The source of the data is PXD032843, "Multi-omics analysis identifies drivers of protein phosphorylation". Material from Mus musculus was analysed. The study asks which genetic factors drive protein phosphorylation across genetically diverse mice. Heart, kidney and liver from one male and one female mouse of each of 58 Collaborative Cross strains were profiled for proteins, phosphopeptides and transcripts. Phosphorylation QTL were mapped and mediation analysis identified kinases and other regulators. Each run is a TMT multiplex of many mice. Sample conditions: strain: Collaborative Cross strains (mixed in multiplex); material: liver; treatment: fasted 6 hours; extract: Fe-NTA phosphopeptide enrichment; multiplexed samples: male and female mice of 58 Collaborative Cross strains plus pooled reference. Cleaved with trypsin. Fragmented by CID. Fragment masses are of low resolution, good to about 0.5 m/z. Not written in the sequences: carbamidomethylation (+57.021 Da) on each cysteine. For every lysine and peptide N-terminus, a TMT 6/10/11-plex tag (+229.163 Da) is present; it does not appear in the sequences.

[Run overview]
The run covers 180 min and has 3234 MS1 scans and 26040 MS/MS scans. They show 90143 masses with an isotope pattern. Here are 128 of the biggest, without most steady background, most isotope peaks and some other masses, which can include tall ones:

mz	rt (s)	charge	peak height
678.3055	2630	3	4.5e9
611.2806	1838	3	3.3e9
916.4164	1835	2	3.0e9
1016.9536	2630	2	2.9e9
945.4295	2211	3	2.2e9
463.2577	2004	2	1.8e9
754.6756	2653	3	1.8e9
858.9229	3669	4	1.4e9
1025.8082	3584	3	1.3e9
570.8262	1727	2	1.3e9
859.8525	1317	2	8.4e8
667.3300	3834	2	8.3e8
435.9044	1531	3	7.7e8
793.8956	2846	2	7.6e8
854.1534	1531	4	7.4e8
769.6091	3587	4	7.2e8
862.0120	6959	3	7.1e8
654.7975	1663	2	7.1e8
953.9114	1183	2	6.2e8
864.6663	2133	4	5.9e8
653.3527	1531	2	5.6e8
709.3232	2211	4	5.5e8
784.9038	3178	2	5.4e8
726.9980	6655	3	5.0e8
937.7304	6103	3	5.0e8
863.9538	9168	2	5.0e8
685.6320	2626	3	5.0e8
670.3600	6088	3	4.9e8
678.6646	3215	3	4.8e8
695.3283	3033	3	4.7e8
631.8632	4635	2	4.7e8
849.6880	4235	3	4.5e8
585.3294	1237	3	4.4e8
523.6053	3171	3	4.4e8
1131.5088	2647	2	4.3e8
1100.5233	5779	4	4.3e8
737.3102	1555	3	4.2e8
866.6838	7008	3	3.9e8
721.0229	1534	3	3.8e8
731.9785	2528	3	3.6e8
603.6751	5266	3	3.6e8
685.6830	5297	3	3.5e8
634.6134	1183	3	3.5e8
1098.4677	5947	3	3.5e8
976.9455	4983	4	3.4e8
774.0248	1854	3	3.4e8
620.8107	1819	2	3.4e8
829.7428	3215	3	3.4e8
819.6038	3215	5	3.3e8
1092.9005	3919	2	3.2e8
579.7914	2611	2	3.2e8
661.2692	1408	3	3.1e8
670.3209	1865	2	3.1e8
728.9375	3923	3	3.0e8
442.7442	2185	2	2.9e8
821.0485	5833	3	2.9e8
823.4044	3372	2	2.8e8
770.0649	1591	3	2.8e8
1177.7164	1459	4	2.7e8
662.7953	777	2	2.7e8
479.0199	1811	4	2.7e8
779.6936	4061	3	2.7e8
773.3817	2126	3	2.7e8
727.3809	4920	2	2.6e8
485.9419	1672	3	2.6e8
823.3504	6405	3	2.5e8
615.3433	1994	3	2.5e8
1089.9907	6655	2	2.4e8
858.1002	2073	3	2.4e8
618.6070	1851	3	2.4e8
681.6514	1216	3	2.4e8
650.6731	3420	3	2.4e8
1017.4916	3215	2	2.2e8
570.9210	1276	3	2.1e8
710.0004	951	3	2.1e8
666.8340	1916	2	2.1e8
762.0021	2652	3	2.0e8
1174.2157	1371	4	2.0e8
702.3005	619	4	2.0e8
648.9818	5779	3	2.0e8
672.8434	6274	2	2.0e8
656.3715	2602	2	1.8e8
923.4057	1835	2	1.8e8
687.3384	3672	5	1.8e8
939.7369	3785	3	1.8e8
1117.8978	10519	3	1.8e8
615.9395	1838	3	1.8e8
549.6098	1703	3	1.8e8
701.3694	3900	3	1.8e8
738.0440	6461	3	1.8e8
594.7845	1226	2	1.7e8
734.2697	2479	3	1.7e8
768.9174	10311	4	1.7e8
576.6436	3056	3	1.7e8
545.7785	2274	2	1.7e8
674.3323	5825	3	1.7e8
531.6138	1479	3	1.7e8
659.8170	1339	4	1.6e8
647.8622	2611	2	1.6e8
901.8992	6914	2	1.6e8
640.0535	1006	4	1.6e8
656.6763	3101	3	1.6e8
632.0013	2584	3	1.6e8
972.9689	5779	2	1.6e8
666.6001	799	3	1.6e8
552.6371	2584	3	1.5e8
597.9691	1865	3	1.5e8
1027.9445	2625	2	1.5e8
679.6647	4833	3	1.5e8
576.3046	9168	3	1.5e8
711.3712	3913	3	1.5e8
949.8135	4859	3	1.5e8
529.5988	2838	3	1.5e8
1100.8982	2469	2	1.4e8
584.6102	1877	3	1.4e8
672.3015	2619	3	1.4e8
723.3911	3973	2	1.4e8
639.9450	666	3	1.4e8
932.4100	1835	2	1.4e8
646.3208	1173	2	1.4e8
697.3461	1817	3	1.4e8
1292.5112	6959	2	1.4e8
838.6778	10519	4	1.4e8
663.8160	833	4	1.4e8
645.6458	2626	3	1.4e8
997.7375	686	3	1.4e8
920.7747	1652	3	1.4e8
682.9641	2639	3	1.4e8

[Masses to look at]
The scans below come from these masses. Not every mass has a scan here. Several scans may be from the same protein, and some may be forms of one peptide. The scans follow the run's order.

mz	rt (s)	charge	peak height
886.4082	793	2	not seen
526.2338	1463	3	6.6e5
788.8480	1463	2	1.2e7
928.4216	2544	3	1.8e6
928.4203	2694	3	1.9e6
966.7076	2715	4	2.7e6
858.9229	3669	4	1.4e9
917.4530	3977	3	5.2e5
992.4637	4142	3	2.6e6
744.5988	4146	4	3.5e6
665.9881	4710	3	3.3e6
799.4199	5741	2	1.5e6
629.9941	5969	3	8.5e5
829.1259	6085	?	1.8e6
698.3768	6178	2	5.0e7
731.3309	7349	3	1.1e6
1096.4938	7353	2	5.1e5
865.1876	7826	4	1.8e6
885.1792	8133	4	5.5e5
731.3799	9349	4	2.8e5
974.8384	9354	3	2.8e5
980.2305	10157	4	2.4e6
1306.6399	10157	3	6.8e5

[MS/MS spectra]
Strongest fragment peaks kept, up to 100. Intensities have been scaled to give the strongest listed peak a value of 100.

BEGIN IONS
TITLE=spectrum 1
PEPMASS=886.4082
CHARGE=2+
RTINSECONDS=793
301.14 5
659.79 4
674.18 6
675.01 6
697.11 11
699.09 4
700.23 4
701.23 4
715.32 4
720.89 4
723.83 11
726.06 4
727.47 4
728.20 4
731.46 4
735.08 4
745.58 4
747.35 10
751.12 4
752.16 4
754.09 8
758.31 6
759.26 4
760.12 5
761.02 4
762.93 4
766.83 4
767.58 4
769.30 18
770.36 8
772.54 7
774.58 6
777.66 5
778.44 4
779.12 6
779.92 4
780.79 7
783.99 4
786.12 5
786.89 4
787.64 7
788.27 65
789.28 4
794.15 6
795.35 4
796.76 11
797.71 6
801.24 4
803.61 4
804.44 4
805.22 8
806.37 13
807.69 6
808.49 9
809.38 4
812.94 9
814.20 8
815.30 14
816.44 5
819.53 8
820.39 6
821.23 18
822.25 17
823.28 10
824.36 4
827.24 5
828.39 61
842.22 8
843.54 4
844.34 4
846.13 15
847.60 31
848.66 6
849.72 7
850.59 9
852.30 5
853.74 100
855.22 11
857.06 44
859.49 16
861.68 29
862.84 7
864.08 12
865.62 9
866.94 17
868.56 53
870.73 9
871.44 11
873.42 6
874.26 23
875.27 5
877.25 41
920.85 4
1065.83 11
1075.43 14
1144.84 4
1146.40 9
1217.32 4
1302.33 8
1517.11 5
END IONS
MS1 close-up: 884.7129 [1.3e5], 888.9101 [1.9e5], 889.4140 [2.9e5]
Candidates:
1. ASS[Phospho]AAPSGSGEAESVR [weak]
2. AS[Phospho]SAAPSGSGEAESVR [very weak]
Ions assigned, taking the likeliest candidate: 301.14 b1; 697.11 b5; 747.35 y7; 873.42 y9-H2O; 877.25 p-H2O++; 1075.43 y11; 1146.40 y12

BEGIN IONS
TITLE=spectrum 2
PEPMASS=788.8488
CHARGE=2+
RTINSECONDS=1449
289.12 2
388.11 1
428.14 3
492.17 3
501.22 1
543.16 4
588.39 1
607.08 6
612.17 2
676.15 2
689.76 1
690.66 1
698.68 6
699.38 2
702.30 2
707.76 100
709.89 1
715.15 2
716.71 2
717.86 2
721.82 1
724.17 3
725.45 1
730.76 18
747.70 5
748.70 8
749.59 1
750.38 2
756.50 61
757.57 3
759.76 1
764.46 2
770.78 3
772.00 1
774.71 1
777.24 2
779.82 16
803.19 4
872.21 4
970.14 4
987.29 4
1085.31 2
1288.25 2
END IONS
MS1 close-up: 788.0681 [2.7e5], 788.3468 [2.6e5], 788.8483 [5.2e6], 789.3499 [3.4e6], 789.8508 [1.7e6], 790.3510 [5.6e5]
Candidates:
1. M[Oxidation]DDS[Phospho]TNSLVGGR [strong]
2. M[Oxidation]DDST[Phospho]NSLVGGR [very weak]
Ions assigned, taking the likeliest candidate: 388.11 y4; 492.17 b2; 543.16 y10++; 607.08 b3; 676.15 b4-H3PO4; 777.24 b5-H3PO4; 779.82 p-H2O++; 803.19 y8; 872.21 y9-H3PO4; 970.14 y9; 987.29 y10-H3PO4; 1085.31 y10; 1288.25 b9

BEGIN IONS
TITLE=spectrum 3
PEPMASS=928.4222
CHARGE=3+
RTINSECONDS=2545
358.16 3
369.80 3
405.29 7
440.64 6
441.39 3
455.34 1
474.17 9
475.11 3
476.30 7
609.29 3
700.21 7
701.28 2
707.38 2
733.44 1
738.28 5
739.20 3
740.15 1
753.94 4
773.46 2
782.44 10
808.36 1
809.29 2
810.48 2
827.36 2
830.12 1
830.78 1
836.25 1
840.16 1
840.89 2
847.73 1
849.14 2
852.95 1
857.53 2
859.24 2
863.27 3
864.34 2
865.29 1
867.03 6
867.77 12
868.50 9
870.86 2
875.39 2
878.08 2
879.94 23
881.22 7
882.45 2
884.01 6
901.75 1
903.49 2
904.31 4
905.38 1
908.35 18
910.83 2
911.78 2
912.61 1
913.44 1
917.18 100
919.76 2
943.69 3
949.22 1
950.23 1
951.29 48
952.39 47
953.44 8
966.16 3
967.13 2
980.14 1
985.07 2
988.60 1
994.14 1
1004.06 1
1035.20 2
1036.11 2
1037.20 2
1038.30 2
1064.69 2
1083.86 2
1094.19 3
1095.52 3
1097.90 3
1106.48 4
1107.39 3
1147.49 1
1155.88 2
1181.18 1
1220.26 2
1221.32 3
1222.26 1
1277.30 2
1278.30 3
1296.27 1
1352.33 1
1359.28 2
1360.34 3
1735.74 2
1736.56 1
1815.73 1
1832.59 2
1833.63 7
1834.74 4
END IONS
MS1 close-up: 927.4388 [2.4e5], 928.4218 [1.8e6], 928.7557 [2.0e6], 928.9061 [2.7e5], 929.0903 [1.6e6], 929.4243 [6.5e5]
Candidates:
1. GAPPGEAAAPGDGPGGGGSGGLS[Phospho]PEPSDR [very strong]
Ions assigned: 358.16 b2; 474.17 y4; 475.11 y4 isotope; 609.29 b5; 700.21 y6; 701.28 y6 isotope; 738.28 b6; 753.94 y16++; 782.44 y17++; 809.29 b7; 859.24 y19-H2O++; 867.03 y7; 867.77 y20-H3PO4++; 868.50 y19++; 908.35 y20-NH3++ or y20-H2O++; 917.18 y20++; 951.29 b9; 1037.20 y9; 1094.19 y10; 1106.48 b25-H3PO4++; 1221.32 y12-NH3; 1222.26 y12-NH3 isotope; 1278.30 y13-NH3; 1832.59 y20

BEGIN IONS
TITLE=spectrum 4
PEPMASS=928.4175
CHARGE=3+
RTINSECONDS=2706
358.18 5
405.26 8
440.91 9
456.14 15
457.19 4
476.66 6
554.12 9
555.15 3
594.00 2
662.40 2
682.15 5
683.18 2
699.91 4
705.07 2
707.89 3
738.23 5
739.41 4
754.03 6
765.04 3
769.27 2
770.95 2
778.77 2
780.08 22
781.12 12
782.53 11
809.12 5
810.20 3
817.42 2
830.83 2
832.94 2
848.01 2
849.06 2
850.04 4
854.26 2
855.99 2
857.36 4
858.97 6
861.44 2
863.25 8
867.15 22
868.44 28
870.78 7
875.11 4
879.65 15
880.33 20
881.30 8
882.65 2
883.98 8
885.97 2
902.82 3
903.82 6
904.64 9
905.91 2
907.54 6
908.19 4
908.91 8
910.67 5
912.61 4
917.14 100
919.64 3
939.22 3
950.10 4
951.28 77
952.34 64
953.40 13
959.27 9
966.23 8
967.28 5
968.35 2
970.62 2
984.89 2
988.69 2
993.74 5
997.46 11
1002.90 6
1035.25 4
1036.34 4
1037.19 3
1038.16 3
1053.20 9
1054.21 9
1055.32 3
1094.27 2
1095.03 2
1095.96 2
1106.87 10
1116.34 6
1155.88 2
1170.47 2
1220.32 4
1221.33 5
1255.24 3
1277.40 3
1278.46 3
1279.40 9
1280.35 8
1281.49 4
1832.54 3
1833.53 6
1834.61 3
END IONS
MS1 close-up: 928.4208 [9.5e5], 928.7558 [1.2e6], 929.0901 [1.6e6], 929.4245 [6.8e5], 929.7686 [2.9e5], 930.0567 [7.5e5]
The same precursor as scan 3, but 3 min later. A modification may sit on another residue here, which would move the fragments between the two sites. The peaks in common include scan 3's b6, b9, y7, y10, y17++, y19++, y20 and y20++.
Candidates:
1. GAPPGEAAAPGDGPGGGGSGGLSPEPS[Phospho]DR [very strong]
Ions assigned: 358.18 b2; 440.91 b8++; 456.14 y4-H3PO4; 554.12 y4; 555.15 y4 isotope; 682.15 y6-H3PO4; 738.23 b6; 769.27 y7-H3PO4; 780.08 y6; 781.12 y6 isotope; 782.53 y17++; 867.15 y7; 868.44 y19++; 880.33 b8; 881.30 b8 isotope; 917.14 y20++; 939.22 y9-H3PO4; 951.28 b9; 959.27 b22++; 1094.27 y10; 1106.87 b25-H2O++ or b25-NH3++; 1221.33 y12-NH3; 1832.54 y20

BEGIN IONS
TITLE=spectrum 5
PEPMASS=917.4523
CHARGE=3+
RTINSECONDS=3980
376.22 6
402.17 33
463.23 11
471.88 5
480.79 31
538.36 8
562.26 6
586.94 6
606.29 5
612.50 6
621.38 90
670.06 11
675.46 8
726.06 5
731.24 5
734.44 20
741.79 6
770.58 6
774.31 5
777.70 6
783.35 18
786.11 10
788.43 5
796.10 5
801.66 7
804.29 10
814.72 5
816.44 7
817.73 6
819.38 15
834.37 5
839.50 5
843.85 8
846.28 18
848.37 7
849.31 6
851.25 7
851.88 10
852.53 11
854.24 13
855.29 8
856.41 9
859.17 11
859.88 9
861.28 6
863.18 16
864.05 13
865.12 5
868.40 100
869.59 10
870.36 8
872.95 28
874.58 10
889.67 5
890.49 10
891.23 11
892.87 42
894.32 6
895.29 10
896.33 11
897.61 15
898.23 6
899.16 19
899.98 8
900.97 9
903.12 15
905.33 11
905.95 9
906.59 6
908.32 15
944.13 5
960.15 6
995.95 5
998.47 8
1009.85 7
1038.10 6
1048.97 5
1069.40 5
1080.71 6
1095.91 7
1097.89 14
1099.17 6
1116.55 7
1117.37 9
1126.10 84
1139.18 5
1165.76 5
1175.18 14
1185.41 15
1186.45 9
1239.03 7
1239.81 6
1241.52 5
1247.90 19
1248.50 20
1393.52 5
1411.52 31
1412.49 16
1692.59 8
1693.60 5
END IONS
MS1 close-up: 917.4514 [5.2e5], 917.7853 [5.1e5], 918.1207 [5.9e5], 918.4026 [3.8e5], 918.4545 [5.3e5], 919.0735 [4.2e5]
Candidates:
1. GDGPGGGGSGGLSPEPS[Phospho]DRELVSK [strong]
Ions assigned: 376.22 y1; 402.17 b2; 463.23 y2; 480.79 y6++; 562.26 y3; 621.38 y9-H3PO4++ or y15-H2O+++; 670.06 b6 or y9++; 734.44 y11-H3PO4++; 783.35 y11++; 804.29 y5; 834.37 y13-H3PO4++; 863.18 y14-H3PO4++; 874.58 y13-H2O++; 896.33 b18++; 1048.97 y20-H3PO4++; 1069.40 y19++; 1097.89 y20++; 1126.10 y22-H3PO4++; 1139.18 b23-H3PO4++; 1175.18 y22++; 1185.41 b13; 1186.45 b13 isotope; 1241.52 y9-H3PO4; 1393.52 b15-H2O; 1411.52 b15; 1412.49 b15 isotope; 1692.59 b18-H3PO4; 1693.60 b18-H3PO4 isotope

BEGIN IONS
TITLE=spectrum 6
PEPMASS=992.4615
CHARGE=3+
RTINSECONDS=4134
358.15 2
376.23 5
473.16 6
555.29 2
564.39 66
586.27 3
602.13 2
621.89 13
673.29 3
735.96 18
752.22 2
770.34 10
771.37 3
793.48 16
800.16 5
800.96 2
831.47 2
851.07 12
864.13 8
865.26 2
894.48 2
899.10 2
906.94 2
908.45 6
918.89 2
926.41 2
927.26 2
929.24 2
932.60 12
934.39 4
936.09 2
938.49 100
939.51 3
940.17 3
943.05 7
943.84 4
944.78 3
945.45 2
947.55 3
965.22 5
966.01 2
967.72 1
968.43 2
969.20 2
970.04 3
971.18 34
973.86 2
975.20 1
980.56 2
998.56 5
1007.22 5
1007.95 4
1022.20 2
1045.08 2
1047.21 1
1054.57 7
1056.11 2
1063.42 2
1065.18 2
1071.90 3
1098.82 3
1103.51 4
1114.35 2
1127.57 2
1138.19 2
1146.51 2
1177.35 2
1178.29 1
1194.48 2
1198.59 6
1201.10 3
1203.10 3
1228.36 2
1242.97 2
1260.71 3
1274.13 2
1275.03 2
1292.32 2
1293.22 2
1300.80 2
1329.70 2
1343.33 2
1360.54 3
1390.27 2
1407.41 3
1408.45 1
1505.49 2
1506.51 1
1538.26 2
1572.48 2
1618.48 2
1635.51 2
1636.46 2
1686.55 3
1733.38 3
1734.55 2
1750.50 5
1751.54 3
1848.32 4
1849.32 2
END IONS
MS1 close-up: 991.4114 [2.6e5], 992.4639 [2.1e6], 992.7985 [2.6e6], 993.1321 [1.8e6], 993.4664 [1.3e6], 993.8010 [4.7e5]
Candidates:
1. QDEM[Oxidation]DES[Phospho]DDDLDDKPSPIK [very strong]
Ions assigned: 376.23 y1; 473.16 b2; 564.39 y6++; 586.27 y3; 602.13 b3; 621.89 y7++; 673.29 y4; 735.96 y9++; 770.34 y5; 771.37 y5 isotope; 793.48 y10++; 851.07 y11++; 864.13 b5; 865.26 b5 isotope; 908.45 y12++; 943.05 y13-H3PO4++; 1054.57 b14-H3PO4++; 1203.10 y17-H3PO4++; 1260.71 y18-H3PO4++; 1292.32 b9-H3PO4; 1293.22 b9-H3PO4 isotope; 1390.27 b9; 1407.41 b10-H3PO4; 1408.45 b10-H3PO4 isotope; 1505.49 b10; 1506.51 b10 isotope; 1618.48 b11; 1635.51 b12-H3PO4; 1636.46 b12-H3PO4 isotope; 1733.38 b12; 1734.55 b12 isotope; 1750.50 b13-H3PO4; 1751.54 b13-H3PO4 isotope

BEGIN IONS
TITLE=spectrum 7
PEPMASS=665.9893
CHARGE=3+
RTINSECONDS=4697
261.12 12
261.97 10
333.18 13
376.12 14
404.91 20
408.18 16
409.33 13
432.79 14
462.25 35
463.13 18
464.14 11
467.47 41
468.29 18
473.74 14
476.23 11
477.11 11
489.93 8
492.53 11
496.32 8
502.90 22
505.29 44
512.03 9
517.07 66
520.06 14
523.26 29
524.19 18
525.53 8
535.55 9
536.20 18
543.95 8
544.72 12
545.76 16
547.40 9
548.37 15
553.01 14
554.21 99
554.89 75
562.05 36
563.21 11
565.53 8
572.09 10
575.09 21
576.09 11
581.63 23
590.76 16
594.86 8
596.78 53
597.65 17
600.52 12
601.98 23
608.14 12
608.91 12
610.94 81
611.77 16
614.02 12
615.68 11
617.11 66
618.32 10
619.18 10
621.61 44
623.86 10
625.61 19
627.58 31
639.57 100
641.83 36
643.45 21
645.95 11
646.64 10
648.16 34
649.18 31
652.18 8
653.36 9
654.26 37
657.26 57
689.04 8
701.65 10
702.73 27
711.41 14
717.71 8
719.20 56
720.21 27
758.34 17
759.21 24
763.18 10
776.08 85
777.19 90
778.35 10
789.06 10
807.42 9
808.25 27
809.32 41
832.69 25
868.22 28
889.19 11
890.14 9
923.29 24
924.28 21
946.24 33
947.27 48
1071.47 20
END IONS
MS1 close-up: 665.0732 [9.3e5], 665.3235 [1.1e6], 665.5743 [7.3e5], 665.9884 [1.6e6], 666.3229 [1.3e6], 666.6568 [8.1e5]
Candidates:
1. HS[Phospho]SWGSVGLGGSLEASR [weak]
2. HSS[Phospho]WGSVGLGGSLEASR [weak]
3. HSSWGS[Phospho]VGLGGSLEASR [very weak]
Ions assigned, taking the likeliest candidate: 333.18 y3; 432.79 b5++; 462.25 y4; 473.74 y10++; 476.23 b6++; 505.29 b8-H3PO4++; 523.26 y11++ or b3-H3PO4; 525.53 b7++; 554.21 b8++; 562.05 b9-H3PO4++; 575.09 y5; 610.94 b9++; 639.57 b10++; 711.41 b12++; 719.20 y7; 720.21 y7 isotope; 776.08 y8; 889.19 y9; 946.24 y10

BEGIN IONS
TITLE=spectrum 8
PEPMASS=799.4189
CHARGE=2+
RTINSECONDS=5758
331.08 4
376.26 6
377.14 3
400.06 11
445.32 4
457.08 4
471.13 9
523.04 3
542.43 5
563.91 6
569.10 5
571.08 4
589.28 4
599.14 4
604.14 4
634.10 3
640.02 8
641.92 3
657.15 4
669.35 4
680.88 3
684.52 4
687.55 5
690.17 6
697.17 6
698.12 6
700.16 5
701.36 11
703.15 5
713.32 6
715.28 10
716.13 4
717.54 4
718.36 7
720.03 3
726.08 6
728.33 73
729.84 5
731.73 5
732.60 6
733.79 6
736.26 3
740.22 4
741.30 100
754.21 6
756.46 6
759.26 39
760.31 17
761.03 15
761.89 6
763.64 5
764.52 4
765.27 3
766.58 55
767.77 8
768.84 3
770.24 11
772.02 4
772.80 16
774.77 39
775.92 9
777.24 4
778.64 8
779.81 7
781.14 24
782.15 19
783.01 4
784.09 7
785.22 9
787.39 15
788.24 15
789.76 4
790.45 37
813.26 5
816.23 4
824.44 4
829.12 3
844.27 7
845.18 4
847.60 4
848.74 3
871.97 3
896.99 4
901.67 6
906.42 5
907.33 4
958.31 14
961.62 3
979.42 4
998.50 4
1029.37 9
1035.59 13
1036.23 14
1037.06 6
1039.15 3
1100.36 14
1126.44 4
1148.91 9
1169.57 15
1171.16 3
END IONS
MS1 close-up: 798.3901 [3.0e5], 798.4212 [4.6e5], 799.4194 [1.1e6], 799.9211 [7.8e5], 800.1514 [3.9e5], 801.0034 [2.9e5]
Candidates:
1. TS[Phospho]AAGFPLVAAQR [strong]
Ions assigned: 331.08 b1; 400.06 b2-H3PO4; 445.32 y4; 471.13 b3-H3PO4; 542.43 b4-H3PO4; 669.35 a5; 697.17 b5; 790.45 p-H2O++; 844.27 b6; 845.18 b6 isotope; 958.31 y9; 1029.37 y10; 1169.57 y12-H3PO4

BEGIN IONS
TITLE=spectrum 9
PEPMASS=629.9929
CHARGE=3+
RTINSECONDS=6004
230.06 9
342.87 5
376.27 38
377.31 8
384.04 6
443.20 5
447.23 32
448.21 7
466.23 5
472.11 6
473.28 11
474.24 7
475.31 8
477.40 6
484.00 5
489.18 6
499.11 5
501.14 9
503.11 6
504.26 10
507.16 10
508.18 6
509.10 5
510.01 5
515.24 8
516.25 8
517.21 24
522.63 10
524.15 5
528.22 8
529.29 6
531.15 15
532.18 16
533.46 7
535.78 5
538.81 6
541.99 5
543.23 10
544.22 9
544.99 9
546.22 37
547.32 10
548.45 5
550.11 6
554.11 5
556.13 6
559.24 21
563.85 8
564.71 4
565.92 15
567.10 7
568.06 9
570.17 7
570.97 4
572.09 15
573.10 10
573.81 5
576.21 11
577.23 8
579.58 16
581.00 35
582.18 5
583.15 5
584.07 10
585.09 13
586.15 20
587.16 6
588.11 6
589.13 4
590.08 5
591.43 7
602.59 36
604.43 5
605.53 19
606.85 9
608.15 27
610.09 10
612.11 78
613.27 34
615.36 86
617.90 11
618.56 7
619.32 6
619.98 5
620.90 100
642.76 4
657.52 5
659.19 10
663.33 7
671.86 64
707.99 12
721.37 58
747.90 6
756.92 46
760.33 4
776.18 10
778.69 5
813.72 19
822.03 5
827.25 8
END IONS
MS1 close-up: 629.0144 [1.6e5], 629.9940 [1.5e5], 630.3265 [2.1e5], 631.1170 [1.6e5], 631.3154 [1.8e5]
Candidates:
1. SCSDT[Phospho]ALNAIVAK [weak]
2. SCS[Phospho]DTALNAIVAK [very weak]
3. S[Phospho]CSDTALNAIVAK [very weak]
Ions assigned, taking the likeliest candidate: 376.27 y1; 377.31 y1 isotope; 447.23 y2; 448.21 y2 isotope; 515.24 y8++; 522.63 b7++; 546.22 y3; 547.32 y3 isotope; 579.58 b8++; 605.53 y9++; 615.36 b9++; 671.86 b10++; 707.99 b12-H3PO4++; 721.37 b11++; 756.92 b12++

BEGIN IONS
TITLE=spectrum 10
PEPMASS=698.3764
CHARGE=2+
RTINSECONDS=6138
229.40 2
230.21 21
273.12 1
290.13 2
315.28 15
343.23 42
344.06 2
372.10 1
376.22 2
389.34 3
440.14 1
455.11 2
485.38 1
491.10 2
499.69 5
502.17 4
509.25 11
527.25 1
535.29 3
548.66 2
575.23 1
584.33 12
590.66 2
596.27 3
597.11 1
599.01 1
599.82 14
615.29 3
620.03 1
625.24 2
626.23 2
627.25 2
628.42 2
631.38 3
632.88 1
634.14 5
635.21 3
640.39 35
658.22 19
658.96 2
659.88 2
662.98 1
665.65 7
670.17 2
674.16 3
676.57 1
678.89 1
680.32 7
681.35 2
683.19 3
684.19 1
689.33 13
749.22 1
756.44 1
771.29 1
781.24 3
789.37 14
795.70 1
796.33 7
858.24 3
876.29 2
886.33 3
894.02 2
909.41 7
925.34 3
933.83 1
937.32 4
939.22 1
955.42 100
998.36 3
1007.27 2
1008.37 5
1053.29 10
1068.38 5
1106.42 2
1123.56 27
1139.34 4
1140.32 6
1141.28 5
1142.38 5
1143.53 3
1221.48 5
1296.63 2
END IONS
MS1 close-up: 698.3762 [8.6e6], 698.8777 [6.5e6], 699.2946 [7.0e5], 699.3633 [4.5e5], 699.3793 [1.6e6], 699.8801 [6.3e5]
Candidates:
1. LPS[Phospho]SSLLVDR [moderate]
2. LPSS[Phospho]SLLVDR [very weak]
3. LPSSS[Phospho]LLVDR [very weak]
Ions assigned, taking the likeliest candidate: 315.28 a1; 343.23 b1; 389.34 y3; 502.17 y4; 509.25 b3-H3PO4; 596.27 b4-H3PO4; 597.11 b4-H3PO4 isotope; 615.29 y5; 683.19 b5-H3PO4; 684.19 b5-H3PO4 isotope; 689.33 p-H2O++; 781.24 b5; 789.37 y7; 796.33 b6-H3PO4; 858.24 y8-H3PO4; 876.29 b6-H2O; 909.41 b7-H3PO4; 955.42 y9-H3PO4; 1007.27 b7; 1008.37 b8-H3PO4; 1053.29 y9; 1106.42 b8; 1123.56 b9-H3PO4; 1221.48 b9

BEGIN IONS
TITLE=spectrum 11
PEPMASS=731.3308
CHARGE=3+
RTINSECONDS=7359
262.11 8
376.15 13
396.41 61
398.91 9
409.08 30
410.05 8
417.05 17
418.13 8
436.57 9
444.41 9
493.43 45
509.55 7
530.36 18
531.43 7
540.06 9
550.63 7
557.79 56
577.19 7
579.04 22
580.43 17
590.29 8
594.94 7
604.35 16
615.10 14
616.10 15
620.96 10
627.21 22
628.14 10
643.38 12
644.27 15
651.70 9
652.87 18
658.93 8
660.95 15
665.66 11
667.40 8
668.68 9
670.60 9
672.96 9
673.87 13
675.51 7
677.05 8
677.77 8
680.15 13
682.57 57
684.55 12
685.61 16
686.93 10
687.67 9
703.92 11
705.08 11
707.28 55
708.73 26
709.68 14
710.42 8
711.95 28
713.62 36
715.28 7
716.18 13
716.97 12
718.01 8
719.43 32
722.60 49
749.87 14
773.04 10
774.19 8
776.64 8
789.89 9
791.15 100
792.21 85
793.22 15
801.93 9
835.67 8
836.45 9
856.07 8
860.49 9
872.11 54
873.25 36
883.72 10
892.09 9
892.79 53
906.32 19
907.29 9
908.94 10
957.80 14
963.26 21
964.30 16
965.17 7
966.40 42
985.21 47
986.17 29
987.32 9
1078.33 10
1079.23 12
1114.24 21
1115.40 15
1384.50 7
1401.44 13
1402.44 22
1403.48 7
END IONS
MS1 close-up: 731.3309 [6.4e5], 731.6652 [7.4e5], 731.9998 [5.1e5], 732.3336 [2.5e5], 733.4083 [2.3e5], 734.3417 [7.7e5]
Candidates:
1. AS[Phospho]QEFLEDGDPDGLFSR [very strong]
Ions assigned: 409.08 y3; 410.05 y3 isotope; 540.06 y10++; 579.04 y5 or b3-NH3; 604.35 y11++; 615.10 b8++; 627.21 b4-H3PO4; 628.14 b4-H3PO4 isotope; 749.87 b11++; 791.15 y7; 835.67 b13++; 872.11 b5; 873.25 b5 isotope; 892.79 b14++; 906.32 y8; 907.29 y8 isotope; 963.26 y9; 964.30 y9 isotope; 985.21 b6; 986.17 b6 isotope; 1078.33 y10; 1114.24 b7; 1115.40 b7 isotope; 1401.44 b10

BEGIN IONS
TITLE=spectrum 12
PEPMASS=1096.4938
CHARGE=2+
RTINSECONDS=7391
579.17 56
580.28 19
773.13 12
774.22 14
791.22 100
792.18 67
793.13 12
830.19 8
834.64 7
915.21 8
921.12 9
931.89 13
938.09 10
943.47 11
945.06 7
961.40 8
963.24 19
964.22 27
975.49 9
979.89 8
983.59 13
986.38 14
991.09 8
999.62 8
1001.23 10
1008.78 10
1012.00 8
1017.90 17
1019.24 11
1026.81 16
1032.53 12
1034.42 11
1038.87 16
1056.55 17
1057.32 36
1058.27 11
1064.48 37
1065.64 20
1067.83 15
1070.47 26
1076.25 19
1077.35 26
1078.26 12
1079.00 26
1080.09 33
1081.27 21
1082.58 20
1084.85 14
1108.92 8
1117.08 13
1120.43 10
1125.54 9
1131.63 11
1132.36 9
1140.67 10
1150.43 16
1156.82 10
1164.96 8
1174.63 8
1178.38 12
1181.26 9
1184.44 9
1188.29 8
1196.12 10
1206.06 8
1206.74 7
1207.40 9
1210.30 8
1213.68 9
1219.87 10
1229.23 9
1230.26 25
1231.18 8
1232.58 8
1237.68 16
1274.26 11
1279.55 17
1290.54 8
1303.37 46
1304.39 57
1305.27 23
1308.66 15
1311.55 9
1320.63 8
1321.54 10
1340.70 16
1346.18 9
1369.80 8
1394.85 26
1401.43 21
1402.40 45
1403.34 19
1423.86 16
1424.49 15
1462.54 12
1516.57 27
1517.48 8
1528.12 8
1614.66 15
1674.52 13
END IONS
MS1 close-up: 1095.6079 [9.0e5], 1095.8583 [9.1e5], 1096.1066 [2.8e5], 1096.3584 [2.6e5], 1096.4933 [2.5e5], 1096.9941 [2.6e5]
The same neutral mass as scan 11, in a different charge state. Recurring here: that scan's b10, y7 and y9.
Candidates:
1. AS[Phospho]QEFLEDGDPDGLFSR [strong]
Ions assigned: 579.17 y5; 580.28 y5 isotope; 774.22 b5-H3PO4 or y7-NH3; 791.22 y7; 963.24 y9; 1188.29 b9-H3PO4; 1207.40 y11; 1229.23 b8; 1303.37 b10-H3PO4; 1320.63 y12; 1401.43 b10

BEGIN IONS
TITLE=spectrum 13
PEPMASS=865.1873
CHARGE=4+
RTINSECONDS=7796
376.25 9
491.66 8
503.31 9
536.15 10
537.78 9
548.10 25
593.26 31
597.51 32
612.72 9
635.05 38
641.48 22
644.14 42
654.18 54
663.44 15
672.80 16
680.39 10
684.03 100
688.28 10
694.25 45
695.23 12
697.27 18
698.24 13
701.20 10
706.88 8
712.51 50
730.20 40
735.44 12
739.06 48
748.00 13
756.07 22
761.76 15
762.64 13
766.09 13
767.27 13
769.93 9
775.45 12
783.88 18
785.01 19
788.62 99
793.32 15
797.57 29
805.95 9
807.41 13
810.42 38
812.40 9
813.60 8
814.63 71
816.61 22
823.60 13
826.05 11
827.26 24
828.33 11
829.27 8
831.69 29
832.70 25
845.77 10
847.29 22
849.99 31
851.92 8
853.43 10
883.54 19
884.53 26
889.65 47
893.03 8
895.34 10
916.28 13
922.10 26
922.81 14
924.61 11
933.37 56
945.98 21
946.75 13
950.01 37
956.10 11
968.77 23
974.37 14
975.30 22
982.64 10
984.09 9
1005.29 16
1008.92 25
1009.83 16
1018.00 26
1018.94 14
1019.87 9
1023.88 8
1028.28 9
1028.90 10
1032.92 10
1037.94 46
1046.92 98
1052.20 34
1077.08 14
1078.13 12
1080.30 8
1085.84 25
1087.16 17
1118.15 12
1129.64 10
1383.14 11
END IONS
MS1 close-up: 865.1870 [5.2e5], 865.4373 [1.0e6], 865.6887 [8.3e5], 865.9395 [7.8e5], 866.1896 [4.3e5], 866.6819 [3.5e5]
Candidates:
1. FHHNSLEVLSTVSPLGSGPPS[Phospho]PDVTGCK [very strong]
Ions assigned: 376.25 y1; 536.15 y2; 593.26 y3; 597.51 b8++; 654.18 b9++; 684.03 y10++; 694.25 y4; 695.23 y4 isotope; 712.51 y11++; 748.00 b11++; 793.32 y5; 797.57 b12++; 889.65 y15++ or b14++; 933.37 y16++; 945.98 b15++; 982.64 y17++; 1018.00 b17++; 1032.92 y18++; 1046.92 b18++

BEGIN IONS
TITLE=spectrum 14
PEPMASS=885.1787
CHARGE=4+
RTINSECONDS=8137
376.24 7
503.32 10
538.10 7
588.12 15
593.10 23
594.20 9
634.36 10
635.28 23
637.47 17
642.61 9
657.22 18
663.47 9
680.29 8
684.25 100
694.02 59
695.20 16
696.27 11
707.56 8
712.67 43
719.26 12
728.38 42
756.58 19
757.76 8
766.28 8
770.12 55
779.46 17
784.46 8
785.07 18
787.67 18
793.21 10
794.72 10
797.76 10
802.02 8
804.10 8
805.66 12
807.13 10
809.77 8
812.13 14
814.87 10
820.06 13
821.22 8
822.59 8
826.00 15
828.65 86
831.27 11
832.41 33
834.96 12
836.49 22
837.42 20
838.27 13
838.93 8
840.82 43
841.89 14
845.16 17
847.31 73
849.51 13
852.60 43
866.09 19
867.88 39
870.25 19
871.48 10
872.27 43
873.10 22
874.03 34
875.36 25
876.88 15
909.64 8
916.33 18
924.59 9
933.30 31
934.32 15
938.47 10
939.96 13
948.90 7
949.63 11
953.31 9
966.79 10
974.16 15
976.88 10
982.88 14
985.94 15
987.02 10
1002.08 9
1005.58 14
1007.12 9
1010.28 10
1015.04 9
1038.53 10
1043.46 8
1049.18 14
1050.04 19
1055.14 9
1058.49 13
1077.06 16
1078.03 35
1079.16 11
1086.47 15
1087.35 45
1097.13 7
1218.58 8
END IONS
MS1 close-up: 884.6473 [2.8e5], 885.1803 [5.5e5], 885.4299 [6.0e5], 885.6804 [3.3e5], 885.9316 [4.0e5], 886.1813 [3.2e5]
Candidates:
1. FHHNS[Phospho]LEVLSTVSPLGSGPPS[Phospho]PDVTGCK [very weak]
2. FHHNSLEVLSTVS[Phospho]PLGSGPPS[Phospho]PDVTGCK [very weak]
3. FHHNSLEVLS[Phospho]TVSPLGSGPPS[Phospho]PDVTGCK [very weak]
4. FHHNSLEVLST[Phospho]VSPLGSGPPS[Phospho]PDVTGCK [very weak]
Ions assigned, taking the likeliest candidate: 376.24 y1; 538.10 y8-H3PO4++; 637.47 b8++; 694.02 b9++; 712.67 y11++; 840.82 y14++; 933.30 y16++; 948.90 b24+++; 985.94 b15++; 1005.58 y7; 1086.47 b18++ or b19-H3PO4++; 1218.58 b21-H3PO4++

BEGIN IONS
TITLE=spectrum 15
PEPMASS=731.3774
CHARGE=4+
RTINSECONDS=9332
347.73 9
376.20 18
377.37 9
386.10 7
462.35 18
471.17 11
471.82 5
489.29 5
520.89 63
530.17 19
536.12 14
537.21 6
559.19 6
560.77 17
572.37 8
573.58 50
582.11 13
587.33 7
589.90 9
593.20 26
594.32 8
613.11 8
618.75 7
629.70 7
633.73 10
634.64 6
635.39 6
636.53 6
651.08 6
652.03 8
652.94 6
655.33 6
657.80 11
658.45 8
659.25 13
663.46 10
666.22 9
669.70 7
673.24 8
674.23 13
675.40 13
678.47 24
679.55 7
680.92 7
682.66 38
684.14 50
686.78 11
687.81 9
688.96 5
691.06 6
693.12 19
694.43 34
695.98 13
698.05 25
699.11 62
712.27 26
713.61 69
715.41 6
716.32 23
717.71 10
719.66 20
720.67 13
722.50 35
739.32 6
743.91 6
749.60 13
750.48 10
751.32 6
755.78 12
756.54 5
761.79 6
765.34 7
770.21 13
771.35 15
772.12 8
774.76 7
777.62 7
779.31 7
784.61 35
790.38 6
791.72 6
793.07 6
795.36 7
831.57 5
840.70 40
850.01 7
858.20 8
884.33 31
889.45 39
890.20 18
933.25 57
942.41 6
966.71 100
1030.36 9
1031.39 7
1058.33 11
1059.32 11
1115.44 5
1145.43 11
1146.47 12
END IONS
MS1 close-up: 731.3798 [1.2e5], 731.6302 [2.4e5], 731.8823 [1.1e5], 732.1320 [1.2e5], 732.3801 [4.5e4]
Relative to scan 13, the neutral mass is about 535.24 Da lighter. The peaks in common include that scan's y1, y2, y3, y4, y11++ and y16++.
Candidates:
1. SLEVLSTVSPLGSGPPS[Phospho]PDVTGCK [strong]
Ions assigned: 347.73 y4++; 376.20 y1; 536.12 y2; 537.21 y2 isotope; 559.19 b3; 593.20 y3; 594.32 y3 isotope; 658.45 b4; 694.43 y4; 698.05 b12-H2O++; 712.27 y11++; 755.78 y12++; 771.35 b5; 784.61 y13++; 840.70 y14++ or y15-H3PO4++; 889.45 y15++; 933.25 y16++; 1145.43 b9 or b22-H3PO4++

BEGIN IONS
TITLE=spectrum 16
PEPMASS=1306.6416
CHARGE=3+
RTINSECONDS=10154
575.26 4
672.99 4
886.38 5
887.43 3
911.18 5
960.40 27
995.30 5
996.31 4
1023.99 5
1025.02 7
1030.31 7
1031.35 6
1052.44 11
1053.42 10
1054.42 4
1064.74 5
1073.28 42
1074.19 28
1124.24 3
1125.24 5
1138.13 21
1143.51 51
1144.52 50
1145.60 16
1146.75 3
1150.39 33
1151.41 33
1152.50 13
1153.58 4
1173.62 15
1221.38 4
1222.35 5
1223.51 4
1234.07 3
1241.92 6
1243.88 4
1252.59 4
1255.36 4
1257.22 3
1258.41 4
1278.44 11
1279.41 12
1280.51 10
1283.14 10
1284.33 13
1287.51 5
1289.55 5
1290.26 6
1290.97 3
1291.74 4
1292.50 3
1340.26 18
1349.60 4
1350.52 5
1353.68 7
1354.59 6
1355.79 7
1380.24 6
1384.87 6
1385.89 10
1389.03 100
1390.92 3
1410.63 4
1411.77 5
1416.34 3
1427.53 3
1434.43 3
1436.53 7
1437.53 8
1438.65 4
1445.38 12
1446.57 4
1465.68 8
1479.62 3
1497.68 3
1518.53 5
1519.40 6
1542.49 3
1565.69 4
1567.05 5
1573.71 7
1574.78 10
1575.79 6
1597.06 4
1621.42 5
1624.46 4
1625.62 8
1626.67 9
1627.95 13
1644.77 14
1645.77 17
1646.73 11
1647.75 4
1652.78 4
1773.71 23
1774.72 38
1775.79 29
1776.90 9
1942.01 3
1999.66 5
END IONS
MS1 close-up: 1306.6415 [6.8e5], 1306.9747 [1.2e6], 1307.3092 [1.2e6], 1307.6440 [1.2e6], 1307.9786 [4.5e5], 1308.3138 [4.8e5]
Candidates:
1. EGSLGDELLPLGYAEPEPQEGASAGAPS[Phospho]PTLELASR [strong]
Ions assigned: 575.26 y5; 886.38 y8; 887.43 y8 isotope; 960.40 y19++; 1023.99 y21-H3PO4++; 1030.31 b8; 1052.44 y10-H3PO4; 1073.28 y21++; 1143.51 b9; 1150.39 y10; 1221.38 y11; 1234.07 y25-H3PO4++; 1278.44 y12; 1283.14 y25++; 1340.26 b25-H2O++; 1349.60 y13; 1353.68 b11; 1354.59 b11 isotope; 1410.63 b12; 1411.77 b12 isotope; 1436.53 y14; 1437.53 y14 isotope; 1573.71 b13; 1626.67 b14-H2O; 1644.77 b14; 1645.77 b14 isotope; 1773.71 b15

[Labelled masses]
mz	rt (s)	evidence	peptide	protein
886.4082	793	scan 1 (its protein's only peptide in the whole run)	ASS[Phospho]AAPSGSGEAESVR (site uncertain)	Pank2 (rests on one peptide)
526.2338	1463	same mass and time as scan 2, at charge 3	M[Oxidation]DDS[Phospho]TNSLVGGR (site uncertain)	Stbd1
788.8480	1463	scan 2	M[Oxidation]DDS[Phospho]TNSLVGGR (site uncertain)	Stbd1
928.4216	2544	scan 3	GAPPGEAAAPGDGPGGGGSGGLS[Phospho]PEPSDR	Stbd1
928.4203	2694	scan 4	GAPPGEAAAPGDGPGGGGSGGLSPEPS[Phospho]DR	Stbd1
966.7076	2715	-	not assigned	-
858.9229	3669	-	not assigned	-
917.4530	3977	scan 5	GDGPGGGGSGGLSPEPS[Phospho]DRELVSK	Stbd1
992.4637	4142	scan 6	QDEM[Oxidation]DES[Phospho]DDDLDDKPSPIK	Asap1
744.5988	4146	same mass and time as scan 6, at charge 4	QDEM[Oxidation]DES[Phospho]DDDLDDKPSPIK	Asap1
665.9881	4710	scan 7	HS[Phospho]SWGSVGLGGSLEASR (site uncertain)	Stbd1
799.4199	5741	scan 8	TS[Phospho]AAGFPLVAAQR	Zc3hav1
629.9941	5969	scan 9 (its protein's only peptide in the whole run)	SCSDT[Phospho]ALNAIVAK (site uncertain)	Cdr2l (rests on one peptide)
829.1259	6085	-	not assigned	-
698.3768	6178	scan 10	LPS[Phospho]SSLLVDR (site uncertain)	Stbd1
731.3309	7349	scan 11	AS[Phospho]QEFLEDGDPDGLFSR	Zc3hav1
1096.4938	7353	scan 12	AS[Phospho]QEFLEDGDPDGLFSR	Zc3hav1
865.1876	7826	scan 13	FHHNSLEVLSTVSPLGSGPPS[Phospho]PDVTGCK	Zc3hav1
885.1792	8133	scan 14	FHHNS[Phospho]LEVLSTVSPLGSGPPS[Phospho]PDVTGCK (site uncertain)	Zc3hav1
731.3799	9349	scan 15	SLEVLSTVSPLGSGPPS[Phospho]PDVTGCK	Zc3hav1
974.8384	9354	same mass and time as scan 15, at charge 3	SLEVLSTVSPLGSGPPS[Phospho]PDVTGCK	Zc3hav1
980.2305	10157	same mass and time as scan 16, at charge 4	EGSLGDELLPLGYAEPEPQEGASAGAPS[Phospho]PTLELASR	Kctd12
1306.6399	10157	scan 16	EGSLGDELLPLGYAEPEPQEGASAGAPS[Phospho]PTLELASR	Kctd12

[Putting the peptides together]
- Scans 2, 3, 4, 5, 7 and 10: 5 peptides of Starch-binding domain-containing protein 1 (Stbd1, Q8C7E7). These scans cover residues 42-75, 165-174, 194-210 and 217-228 of its 338 residues.
- Scans 8, 11, 12, 13, 14 and 15: 4 peptides of Zinc finger CCCH-type antiviral protein 1 (Zc3hav1, Q3UPF5). These scans cover residues 253-280, 323-339 and 349-361 of its 946 residues.